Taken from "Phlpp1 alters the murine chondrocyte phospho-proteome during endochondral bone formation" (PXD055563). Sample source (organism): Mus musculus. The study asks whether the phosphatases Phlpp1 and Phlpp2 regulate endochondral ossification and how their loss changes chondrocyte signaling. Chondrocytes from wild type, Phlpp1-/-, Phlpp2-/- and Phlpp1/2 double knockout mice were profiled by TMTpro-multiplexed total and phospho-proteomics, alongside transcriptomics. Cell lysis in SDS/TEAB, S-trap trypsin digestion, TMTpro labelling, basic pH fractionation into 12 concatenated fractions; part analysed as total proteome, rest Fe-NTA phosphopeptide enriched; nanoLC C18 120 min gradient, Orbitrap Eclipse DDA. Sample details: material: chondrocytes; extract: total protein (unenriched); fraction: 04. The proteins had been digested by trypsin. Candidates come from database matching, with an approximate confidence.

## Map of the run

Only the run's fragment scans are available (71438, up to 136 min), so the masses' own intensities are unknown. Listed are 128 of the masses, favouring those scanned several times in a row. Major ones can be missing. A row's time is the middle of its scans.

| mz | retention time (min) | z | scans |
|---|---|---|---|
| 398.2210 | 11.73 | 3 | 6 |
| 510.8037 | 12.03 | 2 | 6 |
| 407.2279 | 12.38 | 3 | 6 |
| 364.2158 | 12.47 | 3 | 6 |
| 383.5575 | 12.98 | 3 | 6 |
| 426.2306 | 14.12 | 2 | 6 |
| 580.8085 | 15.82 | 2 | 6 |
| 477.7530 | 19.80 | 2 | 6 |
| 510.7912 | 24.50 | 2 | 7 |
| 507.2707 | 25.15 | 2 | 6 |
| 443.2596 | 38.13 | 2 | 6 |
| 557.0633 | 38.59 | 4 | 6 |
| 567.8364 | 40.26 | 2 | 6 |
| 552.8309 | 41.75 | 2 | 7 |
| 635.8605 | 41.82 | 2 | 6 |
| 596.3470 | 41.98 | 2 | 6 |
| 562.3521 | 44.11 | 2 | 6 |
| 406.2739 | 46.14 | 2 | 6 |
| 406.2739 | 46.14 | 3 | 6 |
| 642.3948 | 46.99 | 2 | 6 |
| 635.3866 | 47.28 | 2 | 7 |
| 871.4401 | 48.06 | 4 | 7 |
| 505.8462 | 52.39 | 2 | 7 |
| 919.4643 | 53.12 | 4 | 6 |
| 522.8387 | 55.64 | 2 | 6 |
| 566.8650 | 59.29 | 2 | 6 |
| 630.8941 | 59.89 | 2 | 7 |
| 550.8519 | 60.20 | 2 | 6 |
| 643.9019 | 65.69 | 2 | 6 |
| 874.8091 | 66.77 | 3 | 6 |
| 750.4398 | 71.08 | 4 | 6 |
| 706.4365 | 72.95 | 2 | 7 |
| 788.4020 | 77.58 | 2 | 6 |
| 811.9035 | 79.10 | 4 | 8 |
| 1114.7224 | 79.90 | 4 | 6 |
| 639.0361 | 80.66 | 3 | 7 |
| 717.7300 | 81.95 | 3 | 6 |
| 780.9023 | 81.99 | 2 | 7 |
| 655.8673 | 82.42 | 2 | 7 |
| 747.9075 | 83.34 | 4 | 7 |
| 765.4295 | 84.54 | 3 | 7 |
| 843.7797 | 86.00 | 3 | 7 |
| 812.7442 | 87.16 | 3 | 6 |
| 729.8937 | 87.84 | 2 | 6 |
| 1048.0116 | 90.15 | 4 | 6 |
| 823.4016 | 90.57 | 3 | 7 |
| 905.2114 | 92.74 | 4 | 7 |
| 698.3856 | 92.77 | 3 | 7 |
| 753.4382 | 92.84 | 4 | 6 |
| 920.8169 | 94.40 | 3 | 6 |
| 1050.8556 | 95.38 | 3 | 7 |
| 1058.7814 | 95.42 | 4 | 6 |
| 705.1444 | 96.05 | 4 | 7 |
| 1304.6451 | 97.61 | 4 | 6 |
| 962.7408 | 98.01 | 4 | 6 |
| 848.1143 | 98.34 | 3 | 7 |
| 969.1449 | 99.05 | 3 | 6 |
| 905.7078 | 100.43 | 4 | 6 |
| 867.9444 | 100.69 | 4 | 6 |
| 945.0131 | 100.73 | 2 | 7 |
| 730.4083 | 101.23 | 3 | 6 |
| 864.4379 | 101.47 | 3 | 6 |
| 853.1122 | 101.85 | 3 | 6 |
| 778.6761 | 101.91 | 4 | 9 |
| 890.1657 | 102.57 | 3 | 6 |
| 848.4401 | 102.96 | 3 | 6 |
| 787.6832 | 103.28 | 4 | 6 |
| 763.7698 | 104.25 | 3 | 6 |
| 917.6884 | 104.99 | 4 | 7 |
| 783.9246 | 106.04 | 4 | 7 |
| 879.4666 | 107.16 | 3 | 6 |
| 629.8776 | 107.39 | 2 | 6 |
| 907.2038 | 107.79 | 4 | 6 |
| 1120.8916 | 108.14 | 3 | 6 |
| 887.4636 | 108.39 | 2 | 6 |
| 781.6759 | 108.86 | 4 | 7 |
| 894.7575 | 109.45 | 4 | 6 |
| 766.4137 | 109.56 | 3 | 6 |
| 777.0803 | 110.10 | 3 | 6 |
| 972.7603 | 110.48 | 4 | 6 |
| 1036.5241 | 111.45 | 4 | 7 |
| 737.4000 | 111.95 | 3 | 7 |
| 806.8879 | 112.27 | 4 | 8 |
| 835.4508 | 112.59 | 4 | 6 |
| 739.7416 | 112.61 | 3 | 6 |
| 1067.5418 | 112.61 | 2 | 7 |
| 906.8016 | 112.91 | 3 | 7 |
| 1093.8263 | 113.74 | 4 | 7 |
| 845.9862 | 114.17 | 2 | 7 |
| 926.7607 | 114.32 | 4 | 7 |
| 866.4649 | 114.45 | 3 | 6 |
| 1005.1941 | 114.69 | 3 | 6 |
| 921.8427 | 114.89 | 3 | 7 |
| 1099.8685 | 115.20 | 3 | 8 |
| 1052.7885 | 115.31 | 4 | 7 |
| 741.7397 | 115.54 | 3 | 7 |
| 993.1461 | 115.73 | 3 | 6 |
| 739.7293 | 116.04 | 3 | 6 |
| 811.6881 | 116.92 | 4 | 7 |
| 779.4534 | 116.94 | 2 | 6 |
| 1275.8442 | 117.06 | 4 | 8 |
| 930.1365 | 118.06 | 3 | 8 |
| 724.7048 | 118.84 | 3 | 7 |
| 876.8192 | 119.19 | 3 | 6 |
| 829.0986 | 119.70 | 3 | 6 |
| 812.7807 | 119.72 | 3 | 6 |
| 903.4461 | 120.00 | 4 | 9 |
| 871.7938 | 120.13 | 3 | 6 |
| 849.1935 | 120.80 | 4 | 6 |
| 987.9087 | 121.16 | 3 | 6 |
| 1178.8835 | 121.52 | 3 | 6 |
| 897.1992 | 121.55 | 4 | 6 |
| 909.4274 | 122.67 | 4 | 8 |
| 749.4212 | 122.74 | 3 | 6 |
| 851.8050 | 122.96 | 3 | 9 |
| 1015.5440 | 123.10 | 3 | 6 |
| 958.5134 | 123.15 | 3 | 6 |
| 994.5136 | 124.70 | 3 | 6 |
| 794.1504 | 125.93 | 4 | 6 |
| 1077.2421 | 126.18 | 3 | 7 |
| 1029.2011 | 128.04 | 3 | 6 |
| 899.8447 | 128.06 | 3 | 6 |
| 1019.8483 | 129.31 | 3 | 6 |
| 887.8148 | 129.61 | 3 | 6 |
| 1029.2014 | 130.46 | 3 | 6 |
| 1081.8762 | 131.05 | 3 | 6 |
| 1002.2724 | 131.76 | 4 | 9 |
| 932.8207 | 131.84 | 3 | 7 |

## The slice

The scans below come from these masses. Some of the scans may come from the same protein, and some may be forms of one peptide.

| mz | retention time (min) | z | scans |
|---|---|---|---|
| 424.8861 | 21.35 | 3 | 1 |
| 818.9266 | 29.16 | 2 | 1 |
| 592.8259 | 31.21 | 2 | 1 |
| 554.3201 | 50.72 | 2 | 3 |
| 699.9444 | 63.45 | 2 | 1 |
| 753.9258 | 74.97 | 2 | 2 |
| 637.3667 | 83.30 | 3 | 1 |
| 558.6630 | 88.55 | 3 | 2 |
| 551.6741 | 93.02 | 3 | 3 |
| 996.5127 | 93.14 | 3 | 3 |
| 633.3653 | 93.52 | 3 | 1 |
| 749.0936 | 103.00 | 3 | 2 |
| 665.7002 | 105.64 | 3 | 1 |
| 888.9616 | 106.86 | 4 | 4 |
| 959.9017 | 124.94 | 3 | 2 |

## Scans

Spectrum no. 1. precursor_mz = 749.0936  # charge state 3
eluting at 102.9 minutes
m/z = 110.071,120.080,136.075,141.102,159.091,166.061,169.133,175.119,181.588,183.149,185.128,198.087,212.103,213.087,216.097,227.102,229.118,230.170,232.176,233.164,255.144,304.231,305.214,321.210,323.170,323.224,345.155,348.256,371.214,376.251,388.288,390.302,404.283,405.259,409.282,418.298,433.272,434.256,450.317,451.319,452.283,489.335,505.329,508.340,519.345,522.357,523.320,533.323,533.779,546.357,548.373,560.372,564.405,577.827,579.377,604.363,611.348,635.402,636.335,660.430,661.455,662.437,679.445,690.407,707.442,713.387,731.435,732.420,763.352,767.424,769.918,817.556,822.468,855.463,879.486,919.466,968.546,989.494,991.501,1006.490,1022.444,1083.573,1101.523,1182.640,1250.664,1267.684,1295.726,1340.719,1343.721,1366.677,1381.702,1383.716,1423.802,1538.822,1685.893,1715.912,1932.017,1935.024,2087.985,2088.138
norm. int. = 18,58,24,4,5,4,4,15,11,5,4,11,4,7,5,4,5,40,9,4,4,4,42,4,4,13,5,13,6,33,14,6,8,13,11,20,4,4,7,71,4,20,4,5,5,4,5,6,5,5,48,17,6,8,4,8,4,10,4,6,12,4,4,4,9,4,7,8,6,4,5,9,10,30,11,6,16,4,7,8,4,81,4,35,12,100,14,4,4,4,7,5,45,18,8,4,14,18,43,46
Best candidate: [+304.2071]-ALAFN[+0.9840]GVMFGDRPLK[+304.2071] (0.99)
Source protein: Isoform 2 of Splicing regulatory glutamine/lysine-rich protein 1 (Srek1, Q8BZX4-2) (or a close relative)
Matched peaks: 120.080 -> Imm-F, 305.214 -> intact tag, 348.256 -> a1, 376.251 -> b1, 409.282 -> y4²⁺, 451.319 -> y1, 489.335 -> b2, 560.372 -> b3, 564.405 -> y2, 661.455 -> y3, 679.445 -> a4, 707.442 -> b4, 769.918 -> y11²⁺, 817.556 -> y4, 822.468 -> b5, 879.486 -> b6, 1423.802 -> y10, 1538.822 -> y11, 1685.893 -> y12

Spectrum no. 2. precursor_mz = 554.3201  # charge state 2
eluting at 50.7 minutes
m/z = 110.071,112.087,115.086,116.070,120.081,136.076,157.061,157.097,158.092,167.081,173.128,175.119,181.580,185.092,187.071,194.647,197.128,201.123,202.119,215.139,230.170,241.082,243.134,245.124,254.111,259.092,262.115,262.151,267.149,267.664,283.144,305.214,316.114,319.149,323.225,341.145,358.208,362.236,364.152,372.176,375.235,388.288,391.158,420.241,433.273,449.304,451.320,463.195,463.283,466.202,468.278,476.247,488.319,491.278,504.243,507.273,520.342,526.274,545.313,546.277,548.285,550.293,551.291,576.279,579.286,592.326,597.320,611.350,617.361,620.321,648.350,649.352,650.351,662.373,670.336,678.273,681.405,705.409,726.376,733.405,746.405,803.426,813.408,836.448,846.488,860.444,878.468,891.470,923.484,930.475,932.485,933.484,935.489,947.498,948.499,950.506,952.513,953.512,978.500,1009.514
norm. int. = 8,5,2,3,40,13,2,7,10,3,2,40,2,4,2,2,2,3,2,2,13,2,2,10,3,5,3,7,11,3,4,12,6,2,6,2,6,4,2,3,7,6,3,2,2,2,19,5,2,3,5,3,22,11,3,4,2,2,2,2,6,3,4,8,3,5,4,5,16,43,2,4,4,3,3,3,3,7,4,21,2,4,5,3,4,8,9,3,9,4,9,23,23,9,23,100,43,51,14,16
Best candidate: [+304.2071]-GEEILSR (0.99)
Source protein: Intercellular adhesion molecule 1 (Icam1, P13597)
Matched peaks: 112.087 -> Imm-R-NH3, 158.092 -> y1-NH3, 175.119 -> y1, 245.124 -> y2-NH3, 262.151 -> y2, 305.214 -> intact tag, 358.208 -> y3-NH3, 362.236 -> b1, 372.176 -> int EEI, 375.235 -> y3, 463.283 -> a2, 488.319 -> y4, 491.278 -> b2, 545.313 -> p-H2O²⁺, 592.326 -> a3, 617.361 -> y5, 620.321 -> b3, 705.409 -> a4, 733.405 -> b4, 746.405 -> y6, 846.488 -> b5

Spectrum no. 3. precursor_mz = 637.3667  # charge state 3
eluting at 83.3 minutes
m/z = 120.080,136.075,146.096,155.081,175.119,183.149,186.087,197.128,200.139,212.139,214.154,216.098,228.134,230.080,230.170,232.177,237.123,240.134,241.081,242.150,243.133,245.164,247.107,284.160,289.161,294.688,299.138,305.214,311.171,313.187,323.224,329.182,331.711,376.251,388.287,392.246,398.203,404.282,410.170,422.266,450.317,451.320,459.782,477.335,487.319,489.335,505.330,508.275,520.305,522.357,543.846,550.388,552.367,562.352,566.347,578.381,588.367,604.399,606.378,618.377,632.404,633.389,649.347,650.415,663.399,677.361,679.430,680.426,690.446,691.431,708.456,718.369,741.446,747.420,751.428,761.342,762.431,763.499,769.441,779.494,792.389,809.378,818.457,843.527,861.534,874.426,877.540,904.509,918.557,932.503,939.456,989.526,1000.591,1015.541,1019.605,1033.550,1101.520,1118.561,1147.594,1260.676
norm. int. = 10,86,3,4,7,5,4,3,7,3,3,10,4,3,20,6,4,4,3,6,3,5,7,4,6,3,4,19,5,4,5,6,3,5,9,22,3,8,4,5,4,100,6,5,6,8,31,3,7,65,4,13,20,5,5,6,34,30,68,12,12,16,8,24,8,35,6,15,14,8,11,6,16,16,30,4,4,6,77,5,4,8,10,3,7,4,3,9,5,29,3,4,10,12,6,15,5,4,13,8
Best candidate: [+304.2071]-SLTYYTNLQAK[+304.2071] (0.99)
Source protein: Mechanosensitive cation channel TMEM63A (Tmem63a, Q91YT8)
Matched peaks: 136.075 -> Imm-Y, 200.139 -> int NL-CO, 214.154 -> int LQ-CO, 216.098 -> int TN, 228.134 -> int NL, 242.150 -> int LQ, 305.214 -> intact tag, 311.171 -> int TNL-H2O, 313.187 -> int LQA, 329.182 -> int TNL, 392.246 -> b1, 451.320 -> y1, 477.335 -> a2, 487.319 -> b2-H2O, 505.330 -> b2, 522.357 -> y2, 578.381 -> a3, 588.367 -> b3-H2O, 606.378 -> b3, 632.404 -> y3-H2O, 633.389 -> y3-NH3, 650.415 -> y3, 741.446 -> a4, 751.428 -> b4-H2O, 763.499 -> y4, 769.441 -> b4, 877.540 -> y5, 904.509 -> a5, 932.503 -> b5, 1015.541 -> b6-H2O, 1033.550 -> b6, 1147.594 -> b7, 1260.676 -> b8

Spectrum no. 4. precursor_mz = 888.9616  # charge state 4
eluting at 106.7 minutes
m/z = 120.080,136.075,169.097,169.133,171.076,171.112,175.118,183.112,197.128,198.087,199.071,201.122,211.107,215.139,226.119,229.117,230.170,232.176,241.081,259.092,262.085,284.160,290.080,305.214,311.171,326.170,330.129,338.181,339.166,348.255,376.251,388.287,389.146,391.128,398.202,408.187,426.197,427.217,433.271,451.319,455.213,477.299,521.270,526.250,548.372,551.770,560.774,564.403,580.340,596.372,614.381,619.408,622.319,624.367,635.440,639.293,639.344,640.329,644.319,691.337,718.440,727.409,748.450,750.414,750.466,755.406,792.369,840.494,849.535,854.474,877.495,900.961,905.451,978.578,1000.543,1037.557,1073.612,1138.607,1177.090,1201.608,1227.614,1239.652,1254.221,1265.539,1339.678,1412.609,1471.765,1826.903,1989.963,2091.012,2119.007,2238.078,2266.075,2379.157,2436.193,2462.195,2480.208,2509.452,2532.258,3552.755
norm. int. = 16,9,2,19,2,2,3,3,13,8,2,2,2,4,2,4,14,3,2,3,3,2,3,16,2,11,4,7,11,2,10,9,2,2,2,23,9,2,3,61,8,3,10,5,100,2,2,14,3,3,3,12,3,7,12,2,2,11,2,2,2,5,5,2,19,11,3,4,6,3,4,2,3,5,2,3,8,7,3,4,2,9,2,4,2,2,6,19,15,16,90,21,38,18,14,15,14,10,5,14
Best candidate: [+304.2071]-ATFMVGSYGPRPEEYEFLTPVEEAPK[+304.2071] (0.99)
Source protein: Rho GDP-dissociation inhibitor 2 (Arhgdib, Q61599)
Matched peaks: 120.080 -> Imm-F, 136.075 -> Imm-Y, 169.097 -> int AP, 169.133 -> int PV-CO, 197.128 -> int PV, 201.122 -> int VE-CO, 211.107 -> int VE-H2O, 215.139 -> int LT, 229.117 -> int VE, 241.081 -> int EE-H2O, 259.092 -> int EE, 305.214 -> intact tag, 326.170 -> int PVE, 330.129 -> int EEA, 348.255 -> a1, 376.251 -> b1, 427.217 -> int TPVE, 451.319 -> y1, 455.213 -> int PVEE, 477.299 -> b2, 526.250 -> int PVEEA, 548.372 -> y2, 596.372 -> a3, 619.408 -> y3, 624.367 -> b3, 727.409 -> a4, 748.450 -> y4, 755.406 -> b4, 854.474 -> b5, 877.495 -> y5, 1073.612 -> y7, 1471.765 -> b11, 1826.903 -> b14, 1989.963 -> b15, 2091.012 -> a16, 2119.007 -> b16, 2238.078 -> a17, 2266.075 -> b17, 2379.157 -> b18, 2462.195 -> b19-H2O, 2480.208 -> b19

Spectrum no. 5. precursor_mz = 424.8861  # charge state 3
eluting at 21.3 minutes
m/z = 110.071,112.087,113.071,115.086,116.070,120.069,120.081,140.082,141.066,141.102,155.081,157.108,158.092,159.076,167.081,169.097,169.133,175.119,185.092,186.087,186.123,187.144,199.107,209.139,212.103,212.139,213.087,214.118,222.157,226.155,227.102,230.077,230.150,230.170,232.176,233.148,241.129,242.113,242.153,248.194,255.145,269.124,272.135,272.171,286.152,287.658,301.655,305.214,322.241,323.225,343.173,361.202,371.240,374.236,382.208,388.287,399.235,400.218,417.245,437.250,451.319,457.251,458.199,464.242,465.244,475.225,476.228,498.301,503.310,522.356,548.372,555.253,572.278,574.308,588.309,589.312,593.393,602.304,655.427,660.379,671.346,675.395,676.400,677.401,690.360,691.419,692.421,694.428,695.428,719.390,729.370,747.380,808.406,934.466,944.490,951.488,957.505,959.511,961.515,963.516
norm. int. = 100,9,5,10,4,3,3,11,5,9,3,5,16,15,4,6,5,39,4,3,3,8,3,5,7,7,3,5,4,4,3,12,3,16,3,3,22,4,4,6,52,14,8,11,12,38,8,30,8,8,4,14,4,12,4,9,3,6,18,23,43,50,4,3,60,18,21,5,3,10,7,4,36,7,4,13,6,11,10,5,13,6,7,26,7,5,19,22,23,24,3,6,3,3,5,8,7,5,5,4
Best candidate: [+304.2071]-C[+57.0215]HVDGGAPR (0.99)
Source protein: Intercellular adhesion molecule 1 (Icam1, P13597)
Matched peaks: 110.071 -> Imm-H, 112.087 -> Imm-R-NH3, 157.108 -> y1-H2O, 158.092 -> y1-NH3, 175.119 -> y1, 186.087 -> int GGA, 230.077 -> int DGG, 255.145 -> y2-NH3, 272.171 -> y2, 301.655 -> b2²⁺, 305.214 -> intact tag, 437.250 -> a1, 457.251 -> y5, 465.244 -> b1, 555.253 -> y6-NH3, 572.278 -> y6, 574.308 -> a2, 602.304 -> b2, 671.346 -> y7, 808.406 -> y8

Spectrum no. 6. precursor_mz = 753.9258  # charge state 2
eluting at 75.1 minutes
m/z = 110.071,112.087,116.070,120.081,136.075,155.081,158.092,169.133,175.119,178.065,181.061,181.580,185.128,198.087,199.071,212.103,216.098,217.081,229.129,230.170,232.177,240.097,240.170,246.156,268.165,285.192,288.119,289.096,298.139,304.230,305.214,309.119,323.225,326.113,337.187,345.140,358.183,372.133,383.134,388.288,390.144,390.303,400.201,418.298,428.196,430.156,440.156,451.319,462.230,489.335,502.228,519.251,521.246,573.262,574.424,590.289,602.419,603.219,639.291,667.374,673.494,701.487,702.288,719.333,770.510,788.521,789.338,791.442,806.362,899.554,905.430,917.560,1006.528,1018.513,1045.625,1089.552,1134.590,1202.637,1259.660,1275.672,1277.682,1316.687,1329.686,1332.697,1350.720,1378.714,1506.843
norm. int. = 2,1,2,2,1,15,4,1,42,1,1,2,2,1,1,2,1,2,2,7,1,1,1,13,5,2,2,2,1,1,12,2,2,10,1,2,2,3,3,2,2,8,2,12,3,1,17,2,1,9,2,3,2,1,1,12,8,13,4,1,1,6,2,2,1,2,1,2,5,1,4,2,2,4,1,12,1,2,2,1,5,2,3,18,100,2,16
Best candidate: [+304.2071]-IALVSEAGSEAR (0.99)
Source protein: Mechanosensitive cation channel TMEM63A (Tmem63a, Q91YT8)
Matched peaks: 112.087 -> Imm-R-NH3, 158.092 -> y1-NH3, 175.119 -> y1, 198.087 -> int AGS-H2O, 216.098 -> int AGS, 229.129 -> y2-NH3, 246.156 -> y2, 288.119 -> int SEA, 305.214 -> intact tag, 345.140 -> int SEAG, 390.303 -> a1, 418.298 -> b1, 462.230 -> y4, 489.335 -> b2, 502.228 -> y5-NH3, 519.251 -> y5, 573.262 -> y6-NH3, 574.424 -> a3, 590.289 -> y6, 602.419 -> b3, 673.494 -> a4, 701.487 -> b4, 719.333 -> y7, 770.510 -> b5-H2O, 788.521 -> b5, 789.338 -> y8-NH3, 806.362 -> y8, 899.554 -> b6-H2O, 905.430 -> y9, 917.560 -> b6, 1018.513 -> y10, 1045.625 -> b8, 1089.552 -> y11, 1506.843 -> p

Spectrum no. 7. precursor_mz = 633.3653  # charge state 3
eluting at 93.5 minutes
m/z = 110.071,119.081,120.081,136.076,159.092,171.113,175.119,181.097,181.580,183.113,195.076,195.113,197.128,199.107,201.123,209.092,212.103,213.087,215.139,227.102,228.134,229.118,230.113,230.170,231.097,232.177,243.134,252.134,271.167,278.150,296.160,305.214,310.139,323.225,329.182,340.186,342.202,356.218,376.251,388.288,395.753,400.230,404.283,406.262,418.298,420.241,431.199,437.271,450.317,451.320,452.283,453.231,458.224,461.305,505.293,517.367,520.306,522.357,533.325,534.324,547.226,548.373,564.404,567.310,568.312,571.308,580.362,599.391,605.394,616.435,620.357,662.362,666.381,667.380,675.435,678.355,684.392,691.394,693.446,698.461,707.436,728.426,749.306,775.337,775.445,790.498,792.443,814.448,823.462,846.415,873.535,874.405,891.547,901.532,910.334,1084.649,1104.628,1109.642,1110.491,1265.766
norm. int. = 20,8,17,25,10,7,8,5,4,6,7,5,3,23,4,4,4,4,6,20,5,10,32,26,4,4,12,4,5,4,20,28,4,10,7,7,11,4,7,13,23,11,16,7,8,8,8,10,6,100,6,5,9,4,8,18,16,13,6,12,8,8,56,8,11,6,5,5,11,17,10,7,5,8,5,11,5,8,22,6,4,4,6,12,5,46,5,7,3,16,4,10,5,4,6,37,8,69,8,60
Best candidate: TQVELLEPPTPELK[+304.2071] (0.99)
Source protein: Glycogen [starch] synthase, muscle (Gys1, Q9Z1E4)
Matched peaks: 212.103 -> b2-H2O, 213.087 -> b2-NH3, 230.113 -> b2, 278.150 -> int PPT-H2O, 296.160 -> int PPT, 305.214 -> intact tag, 329.182 -> b3, 340.186 -> int LEP, 342.202 -> int VEL, 356.218 -> int ELL, 395.753 -> y4²⁺, 437.271 -> y5-H2O²⁺, 451.320 -> y1, 458.224 -> b4, 534.324 -> y7-H2O²⁺, 564.404 -> y2, 571.308 -> b5, 666.381 -> b6-H2O, 675.435 -> y3-H2O, 684.392 -> b6, 693.446 -> y3, 790.498 -> y4, 873.535 -> y5-H2O, 891.547 -> y5

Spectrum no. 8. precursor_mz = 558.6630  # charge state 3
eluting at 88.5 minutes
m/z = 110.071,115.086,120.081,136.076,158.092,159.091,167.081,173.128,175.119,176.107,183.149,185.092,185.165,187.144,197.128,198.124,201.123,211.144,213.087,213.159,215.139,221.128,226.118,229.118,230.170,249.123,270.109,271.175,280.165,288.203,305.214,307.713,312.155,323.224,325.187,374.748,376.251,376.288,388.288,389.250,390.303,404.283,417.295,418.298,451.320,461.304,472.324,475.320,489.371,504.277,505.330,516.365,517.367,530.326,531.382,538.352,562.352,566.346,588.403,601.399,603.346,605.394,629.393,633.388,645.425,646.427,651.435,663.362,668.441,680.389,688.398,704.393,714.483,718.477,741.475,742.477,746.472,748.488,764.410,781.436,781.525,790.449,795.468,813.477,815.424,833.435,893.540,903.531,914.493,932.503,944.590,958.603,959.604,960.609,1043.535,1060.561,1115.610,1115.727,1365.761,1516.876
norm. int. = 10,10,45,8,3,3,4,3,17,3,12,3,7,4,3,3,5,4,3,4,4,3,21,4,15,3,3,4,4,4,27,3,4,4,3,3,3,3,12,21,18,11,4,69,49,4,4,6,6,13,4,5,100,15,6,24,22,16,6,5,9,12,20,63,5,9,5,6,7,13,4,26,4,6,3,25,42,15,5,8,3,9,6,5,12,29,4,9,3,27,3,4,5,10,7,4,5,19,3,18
Best candidate: [+304.2071]-IVPQVETVDTLR (0.99)
Source protein: Mitogen-activated protein kinase kinase kinase 4 (Map3k4, O08648)
Matched peaks: 158.092 -> y1-NH3, 175.119 -> y1, 271.175 -> y2-NH3, 288.203 -> y2, 305.214 -> intact tag, 325.187 -> int VPQ, 389.250 -> y3, 390.303 -> a1, 418.298 -> b1, 489.371 -> a2, 504.277 -> y4, 517.367 -> b2, 603.346 -> y5, 704.393 -> y6, 714.483 -> a4, 742.477 -> b4, 815.424 -> y7-H2O, 833.435 -> y7, 914.493 -> y8-H2O, 932.503 -> y8, 1043.535 -> y9-NH3, 1060.561 -> y9

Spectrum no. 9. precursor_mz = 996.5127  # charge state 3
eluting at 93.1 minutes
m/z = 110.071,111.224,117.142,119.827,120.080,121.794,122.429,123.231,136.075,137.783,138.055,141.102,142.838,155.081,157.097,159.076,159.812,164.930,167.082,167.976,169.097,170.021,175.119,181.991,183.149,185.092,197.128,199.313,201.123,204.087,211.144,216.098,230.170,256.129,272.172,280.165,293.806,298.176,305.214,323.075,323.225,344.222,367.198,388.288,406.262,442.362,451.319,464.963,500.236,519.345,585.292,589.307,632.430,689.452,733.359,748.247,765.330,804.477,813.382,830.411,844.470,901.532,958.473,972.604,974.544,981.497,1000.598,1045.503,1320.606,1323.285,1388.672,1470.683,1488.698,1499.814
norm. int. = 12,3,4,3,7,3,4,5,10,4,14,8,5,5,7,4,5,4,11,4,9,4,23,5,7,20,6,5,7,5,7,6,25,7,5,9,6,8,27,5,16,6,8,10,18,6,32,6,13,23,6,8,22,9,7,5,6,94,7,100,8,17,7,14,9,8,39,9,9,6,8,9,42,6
Best candidate: [+304.2071]-TLLGDPVPSLSDPASTSSQPGSQSQAR (0.99)
Source protein: Arf-GAP domain and FG repeat-containing protein 2 (Agfg2, Q80WC7)
Matched peaks: 141.102 -> int PA-CO, 155.081 -> int PG, 157.097 -> int PS-CO, 159.076 -> int AS, 167.082 -> int PS-H2O, 169.097 -> int PA, 175.119 -> y1, 185.092 -> int PS, 197.128 -> int PV, 201.123 -> int SL, 216.098 -> int SQ, 256.129 -> int PAS, 280.165 -> int PSL-H2O, 298.176 -> int PSL, 305.214 -> intact tag, 406.262 -> b1, 500.236 -> int PSLSD, 519.345 -> b2, 589.307 -> y5, 632.430 -> b3, 689.452 -> b4, 733.359 -> y7, 804.477 -> b5, 813.382 -> y8-NH3, 830.411 -> y8, 901.532 -> b6, 958.473 -> y9, 972.604 -> a7, 1000.598 -> b7, 1045.503 -> y10, 1320.606 -> y13, 1470.683 -> y15-H2O, 1488.698 -> y15, 1499.814 -> b12

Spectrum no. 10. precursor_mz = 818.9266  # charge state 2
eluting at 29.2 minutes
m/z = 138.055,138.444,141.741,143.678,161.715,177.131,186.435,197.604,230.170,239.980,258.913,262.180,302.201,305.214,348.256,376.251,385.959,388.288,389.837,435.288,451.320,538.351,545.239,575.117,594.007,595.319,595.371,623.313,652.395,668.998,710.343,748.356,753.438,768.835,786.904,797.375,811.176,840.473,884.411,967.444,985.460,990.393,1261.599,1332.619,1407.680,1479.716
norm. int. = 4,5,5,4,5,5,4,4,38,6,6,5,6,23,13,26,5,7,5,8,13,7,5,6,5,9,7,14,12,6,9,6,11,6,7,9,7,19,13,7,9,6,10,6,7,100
Best candidate: [+304.2071]-ASC[+57.0215]SSSTGGSK[+304.2071] (0.99)
Source protein: Glycogen [starch] synthase, muscle (Gys1, Q9Z1E4)
Matched peaks: 305.214 -> intact tag, 348.256 -> a1, 376.251 -> b1, 435.288 -> a2, 451.320 -> y1, 538.351 -> y2, 595.319 -> a3, 595.371 -> y3, 623.313 -> b3, 652.395 -> y4, 710.343 -> b4, 753.438 -> y5, 797.375 -> b5, 840.473 -> y6, 884.411 -> b6, 967.444 -> b7-H2O, 985.460 -> b7, 1261.599 -> y10

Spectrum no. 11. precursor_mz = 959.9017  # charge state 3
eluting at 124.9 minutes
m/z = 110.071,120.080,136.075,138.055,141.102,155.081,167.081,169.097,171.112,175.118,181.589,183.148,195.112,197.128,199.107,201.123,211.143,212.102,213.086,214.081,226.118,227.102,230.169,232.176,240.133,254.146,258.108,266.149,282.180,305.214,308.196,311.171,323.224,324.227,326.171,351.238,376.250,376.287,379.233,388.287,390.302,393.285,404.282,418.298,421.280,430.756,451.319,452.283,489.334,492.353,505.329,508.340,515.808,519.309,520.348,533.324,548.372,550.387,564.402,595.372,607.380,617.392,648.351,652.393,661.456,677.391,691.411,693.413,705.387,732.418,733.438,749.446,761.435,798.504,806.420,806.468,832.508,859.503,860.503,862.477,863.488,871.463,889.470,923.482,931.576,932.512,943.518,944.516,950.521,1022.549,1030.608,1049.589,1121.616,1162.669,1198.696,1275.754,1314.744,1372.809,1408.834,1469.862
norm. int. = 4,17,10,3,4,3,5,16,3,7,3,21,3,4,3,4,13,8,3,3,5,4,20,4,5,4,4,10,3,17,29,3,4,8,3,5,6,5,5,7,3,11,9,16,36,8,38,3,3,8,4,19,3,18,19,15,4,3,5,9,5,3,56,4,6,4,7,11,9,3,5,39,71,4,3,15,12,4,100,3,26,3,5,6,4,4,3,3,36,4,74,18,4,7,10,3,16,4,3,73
Best candidate: [+304.2071]-LDDLVVAPAPIPPLLVSGGPGSGK[+304.2071] (0.99)
Source protein: Nephrocystin-3 (Nphp3, Q7TNH6)
Matched peaks: 141.102 -> int AP-CO, 155.081 -> int GP, 169.097 -> int AP, 171.112 -> int VA, 183.148 -> int PI-CO, 195.112 -> int PP, 211.143 -> int PI, 212.102 -> int GGP, 240.133 -> int APA, 266.149 -> int PAP, 282.180 -> int API, 305.214 -> intact tag, 308.196 -> int PIP, 324.227 -> int PLL, 379.233 -> int PAPI, 390.302 -> a1, 418.298 -> b1, 421.280 -> int IPPL, 451.319 -> y1, 505.329 -> a2, 508.340 -> y2, 520.348 -> int PPLLV, 533.324 -> b2, 595.372 -> y3, 607.380 -> int PPLLVS, 648.351 -> b3, 652.393 -> y4, 732.418 -> y5-NH3, 733.438 -> a4, 749.446 -> y5, 761.435 -> b4, 806.468 -> y6, 832.508 -> a5, 860.503 -> b5, 863.488 -> y7, 932.512 -> y8-H2O, 950.521 -> y8, 1030.608 -> b7, 1049.589 -> y9, 1162.669 -> y10, 1198.696 -> b9, 1275.754 -> y11, 1372.809 -> y12, 1408.834 -> b11, 1469.862 -> y13

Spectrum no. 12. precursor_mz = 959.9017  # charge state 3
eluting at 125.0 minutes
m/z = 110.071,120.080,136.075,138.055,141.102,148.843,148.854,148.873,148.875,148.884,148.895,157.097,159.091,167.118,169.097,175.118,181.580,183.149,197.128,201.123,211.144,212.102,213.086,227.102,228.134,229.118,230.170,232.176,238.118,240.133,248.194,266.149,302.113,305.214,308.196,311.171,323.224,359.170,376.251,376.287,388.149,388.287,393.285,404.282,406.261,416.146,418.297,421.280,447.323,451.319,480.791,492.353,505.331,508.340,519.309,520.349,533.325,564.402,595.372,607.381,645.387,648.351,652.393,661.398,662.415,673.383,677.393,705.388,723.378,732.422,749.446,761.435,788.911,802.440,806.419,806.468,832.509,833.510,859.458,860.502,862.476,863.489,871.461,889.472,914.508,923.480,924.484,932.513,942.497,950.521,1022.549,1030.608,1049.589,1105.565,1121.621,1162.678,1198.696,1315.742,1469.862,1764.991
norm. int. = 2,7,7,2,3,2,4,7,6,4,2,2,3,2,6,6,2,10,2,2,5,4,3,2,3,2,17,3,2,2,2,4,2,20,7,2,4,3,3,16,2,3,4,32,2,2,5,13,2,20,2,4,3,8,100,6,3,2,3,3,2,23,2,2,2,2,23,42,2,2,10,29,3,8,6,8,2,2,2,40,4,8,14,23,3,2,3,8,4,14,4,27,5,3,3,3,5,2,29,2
Same precursor as scan 11 and at about the same time. The peaks in common include scan 11's y4, y5, y6, y7, y8, y9, y10 and y13.
Best candidate: [+304.2071]-LDDLVVAPAPIPPLLVSGGPGSGK[+304.2071] (0.99)
Source protein: Nephrocystin-3 (Nphp3, Q7TNH6)
Matched peaks: 212.102 -> int GGP, 240.133 -> int APA, 266.149 -> int PAP, 305.214 -> intact tag, 308.196 -> int PIP, 418.297 -> b1, 421.280 -> int IPPL, 451.319 -> y1, 505.331 -> a2, 508.340 -> y2, 520.349 -> int PPLLV, 533.325 -> b2, 595.372 -> y3, 607.381 -> int PPLLVS, 648.351 -> b3, 652.393 -> y4, 732.422 -> y5-NH3, 749.446 -> y5, 761.435 -> b4, 806.468 -> y6, 832.509 -> a5, 860.502 -> b5, 863.489 -> y7, 932.513 -> y8-H2O, 950.521 -> y8, 1030.608 -> b7, 1049.589 -> y9, 1162.678 -> y10, 1198.696 -> b9, 1469.862 -> y13

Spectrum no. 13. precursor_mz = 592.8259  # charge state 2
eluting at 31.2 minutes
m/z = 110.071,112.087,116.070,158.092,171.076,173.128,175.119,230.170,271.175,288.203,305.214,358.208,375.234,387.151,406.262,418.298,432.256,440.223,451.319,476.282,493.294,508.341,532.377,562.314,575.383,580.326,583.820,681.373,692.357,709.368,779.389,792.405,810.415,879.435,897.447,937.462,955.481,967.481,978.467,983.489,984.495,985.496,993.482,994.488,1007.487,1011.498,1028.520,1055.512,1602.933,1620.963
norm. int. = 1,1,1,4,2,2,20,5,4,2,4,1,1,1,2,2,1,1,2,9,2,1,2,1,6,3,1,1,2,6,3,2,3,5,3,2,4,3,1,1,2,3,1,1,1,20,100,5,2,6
Best candidate: [+304.2071]-TSSETSIR (0.99)
Source protein: Mechanosensitive cation channel TMEM63A (Tmem63a, Q91YT8)
Matched peaks: 112.087 -> Imm-R-NH3, 158.092 -> y1-NH3, 175.119 -> y1, 271.175 -> y2-NH3, 288.203 -> y2, 305.214 -> intact tag, 358.208 -> y3-NH3, 375.234 -> y3, 406.262 -> b1, 476.282 -> y4, 493.294 -> b2, 562.314 -> b3-H2O, 580.326 -> b3, 583.820 -> p-H2O²⁺, 681.373 -> a4, 692.357 -> y6, 709.368 -> b4, 779.389 -> y7, 792.405 -> b5-H2O, 810.415 -> b5, 879.435 -> b6-H2O, 897.447 -> b6

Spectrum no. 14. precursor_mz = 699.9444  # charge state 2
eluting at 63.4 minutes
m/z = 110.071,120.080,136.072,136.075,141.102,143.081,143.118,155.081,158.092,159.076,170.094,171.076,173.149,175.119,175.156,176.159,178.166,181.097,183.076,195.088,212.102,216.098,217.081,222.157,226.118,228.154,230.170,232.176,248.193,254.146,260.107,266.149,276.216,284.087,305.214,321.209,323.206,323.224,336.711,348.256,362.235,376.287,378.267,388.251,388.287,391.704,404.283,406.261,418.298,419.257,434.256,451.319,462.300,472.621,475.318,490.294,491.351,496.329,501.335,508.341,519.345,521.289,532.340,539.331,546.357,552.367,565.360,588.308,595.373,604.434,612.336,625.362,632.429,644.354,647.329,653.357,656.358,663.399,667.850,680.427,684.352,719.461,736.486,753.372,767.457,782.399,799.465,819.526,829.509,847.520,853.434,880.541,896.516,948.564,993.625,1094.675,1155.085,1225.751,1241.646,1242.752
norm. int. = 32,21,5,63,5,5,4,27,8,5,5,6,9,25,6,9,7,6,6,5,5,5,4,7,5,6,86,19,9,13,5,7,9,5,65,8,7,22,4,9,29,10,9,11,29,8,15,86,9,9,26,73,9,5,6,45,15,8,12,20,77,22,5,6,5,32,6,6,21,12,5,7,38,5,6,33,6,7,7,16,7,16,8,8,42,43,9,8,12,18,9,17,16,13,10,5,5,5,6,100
Best candidate: [+304.2071]-TLISQTK[+304.2071] (0.99)
Source protein: Mitogen-activated protein kinase kinase kinase 4 (Map3k4, O08648)
Matched peaks: 305.214 -> intact tag, 378.267 -> a1, 406.261 -> b1, 451.319 -> y1, 491.351 -> a2, 501.335 -> b2-H2O, 519.345 -> b2, 552.367 -> y2, 604.434 -> a3, 632.429 -> b3, 663.399 -> y3-NH3, 680.427 -> y3, 719.461 -> b4, 767.457 -> y4, 819.526 -> a5, 829.509 -> b5-H2O, 847.520 -> b5, 880.541 -> y5, 948.564 -> b6, 993.625 -> y6

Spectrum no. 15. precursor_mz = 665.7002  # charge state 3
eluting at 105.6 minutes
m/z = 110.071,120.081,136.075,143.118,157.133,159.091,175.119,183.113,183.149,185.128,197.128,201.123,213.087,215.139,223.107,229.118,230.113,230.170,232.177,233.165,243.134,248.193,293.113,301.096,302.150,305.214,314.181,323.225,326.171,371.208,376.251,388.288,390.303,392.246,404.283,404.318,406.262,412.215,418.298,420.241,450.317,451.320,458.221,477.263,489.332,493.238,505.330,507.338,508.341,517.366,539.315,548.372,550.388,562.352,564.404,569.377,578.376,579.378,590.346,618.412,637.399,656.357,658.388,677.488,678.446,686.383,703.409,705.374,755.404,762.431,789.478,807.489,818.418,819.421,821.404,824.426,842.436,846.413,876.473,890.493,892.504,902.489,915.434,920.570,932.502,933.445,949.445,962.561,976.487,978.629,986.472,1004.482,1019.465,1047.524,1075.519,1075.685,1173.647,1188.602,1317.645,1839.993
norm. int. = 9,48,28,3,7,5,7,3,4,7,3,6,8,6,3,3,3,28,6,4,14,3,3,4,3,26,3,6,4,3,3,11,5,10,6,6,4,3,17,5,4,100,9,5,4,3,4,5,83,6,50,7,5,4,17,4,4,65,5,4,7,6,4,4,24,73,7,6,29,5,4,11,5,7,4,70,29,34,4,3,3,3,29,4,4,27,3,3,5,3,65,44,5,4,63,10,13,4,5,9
Best candidate: [+304.2071]-SFFC[+57.0215]SAALEVAGK[+304.2071] (0.99)
Source protein: Intercellular adhesion molecule 1 (Icam1, P13597)
Matched peaks: 120.081 -> Imm-F, 157.133 -> int AL-CO, 185.128 -> int AL, 201.123 -> int EV-CO, 215.139 -> int LE-CO, 229.118 -> int EV, 230.113 -> int SAA, 243.134 -> int LE, 305.214 -> intact tag, 392.246 -> b1, 451.320 -> y1, 508.341 -> y2, 539.315 -> b2, 562.352 -> y3-NH3, 579.378 -> y3, 658.388 -> a3, 678.446 -> y4, 686.383 -> b3, 789.478 -> y5-H2O, 807.489 -> y5, 818.418 -> a4, 846.413 -> b4, 915.434 -> b5-H2O, 920.570 -> y6, 933.445 -> b5, 976.487 -> a6, 986.472 -> b6-H2O, 1004.482 -> b6, 1047.524 -> a7, 1075.519 -> b7, 1188.602 -> b8, 1317.645 -> b9

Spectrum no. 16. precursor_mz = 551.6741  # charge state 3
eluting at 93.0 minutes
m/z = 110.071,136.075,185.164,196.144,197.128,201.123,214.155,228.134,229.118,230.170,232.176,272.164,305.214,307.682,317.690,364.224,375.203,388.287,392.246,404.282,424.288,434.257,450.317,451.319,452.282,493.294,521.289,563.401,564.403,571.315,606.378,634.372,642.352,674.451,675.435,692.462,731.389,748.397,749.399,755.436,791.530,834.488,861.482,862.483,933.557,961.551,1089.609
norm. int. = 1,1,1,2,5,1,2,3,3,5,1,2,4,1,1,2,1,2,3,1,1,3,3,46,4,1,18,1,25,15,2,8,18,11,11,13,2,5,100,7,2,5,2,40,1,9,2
Best candidate: [+304.2071]-SEIDLVQIK[+304.2071] (0.99)
Source protein: Annexin A7 (Anxa7, Q07076)
Matched peaks: 201.123 -> int ID-CO, 228.134 -> int VQ, 229.118 -> int ID, 305.214 -> intact tag, 392.246 -> b1, 451.319 -> y1, 493.294 -> a2, 521.289 -> b2, 564.403 -> y2, 606.378 -> a3, 634.372 -> b3, 674.451 -> y3-H2O, 675.435 -> y3-NH3, 692.462 -> y3, 731.389 -> b4-H2O, 749.399 -> b4, 791.530 -> y4, 834.488 -> a5, 862.483 -> b5, 933.557 -> a6, 961.551 -> b6, 1089.609 -> b7

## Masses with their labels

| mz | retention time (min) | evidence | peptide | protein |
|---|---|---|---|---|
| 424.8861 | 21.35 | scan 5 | [+304.2071]-C[+57.0215]HVDGGAPR | Icam1 |
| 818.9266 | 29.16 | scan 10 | [+304.2071]-ASC[+57.0215]SSSTGGSK[+304.2071] | Gys1 |
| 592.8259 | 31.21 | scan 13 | [+304.2071]-TSSETSIR | Tmem63a |
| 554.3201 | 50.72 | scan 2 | [+304.2071]-GEEILSR | Icam1 |
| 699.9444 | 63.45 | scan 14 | [+304.2071]-TLISQTK[+304.2071] | Map3k4 |
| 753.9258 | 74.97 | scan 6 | [+304.2071]-IALVSEAGSEAR | Tmem63a |
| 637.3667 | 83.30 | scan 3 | [+304.2071]-SLTYYTNLQAK[+304.2071] | Tmem63a |
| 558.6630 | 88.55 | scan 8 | [+304.2071]-IVPQVETVDTLR | Map3k4 |
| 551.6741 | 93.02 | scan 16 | [+304.2071]-SEIDLVQIK[+304.2071] | Anxa7 |
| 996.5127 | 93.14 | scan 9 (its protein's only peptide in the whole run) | [+304.2071]-TLLGDPVPSLSDPASTSSQPGSQSQAR | Agfg2 (rests on one peptide) |
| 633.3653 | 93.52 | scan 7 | TQVELLEPPTPELK[+304.2071] | Gys1 |
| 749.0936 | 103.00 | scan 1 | [+304.2071]-ALAFN[+0.9840]GVMFGDRPLK[+304.2071] | Srek1 (or a close relative) |
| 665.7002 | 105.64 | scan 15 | [+304.2071]-SFFC[+57.0215]SAALEVAGK[+304.2071] | Icam1 |
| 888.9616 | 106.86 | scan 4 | [+304.2071]-ATFMVGSYGPRPEEYEFLTPVEEAPK[+304.2071] | Arhgdib |
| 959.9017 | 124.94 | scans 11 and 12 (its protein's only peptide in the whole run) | [+304.2071]-LDDLVVAPAPIPPLLVSGGPGSGK[+304.2071] | Nphp3 (rests on one peptide) |

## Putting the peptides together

- Scans 2, 5 and 15: 3 peptides of Intercellular adhesion molecule 1 (Icam1, P13597). These scans cover residues 134-142, 152-158 and 371-383 of its 537 residues.
- Scans 3, 6 and 13: 3 peptides of Mechanosensitive cation channel TMEM63A (Tmem63a, Q91YT8). These scans cover residues 81-92, 281-291 and 535-542 of its 804 residues.
- Scans 7 and 10: 2 peptides of Glycogen [starch] synthase, muscle (Gys1, Q9Z1E4). These scans cover residues 75-88 and 697-707 of its 738 residues.
- Scans 8 and 14: 2 peptides of Mitogen-activated protein kinase kinase kinase 4 (Map3k4, O08648). These scans cover residues 918-929 and 1268-1274 of its 1597 residues.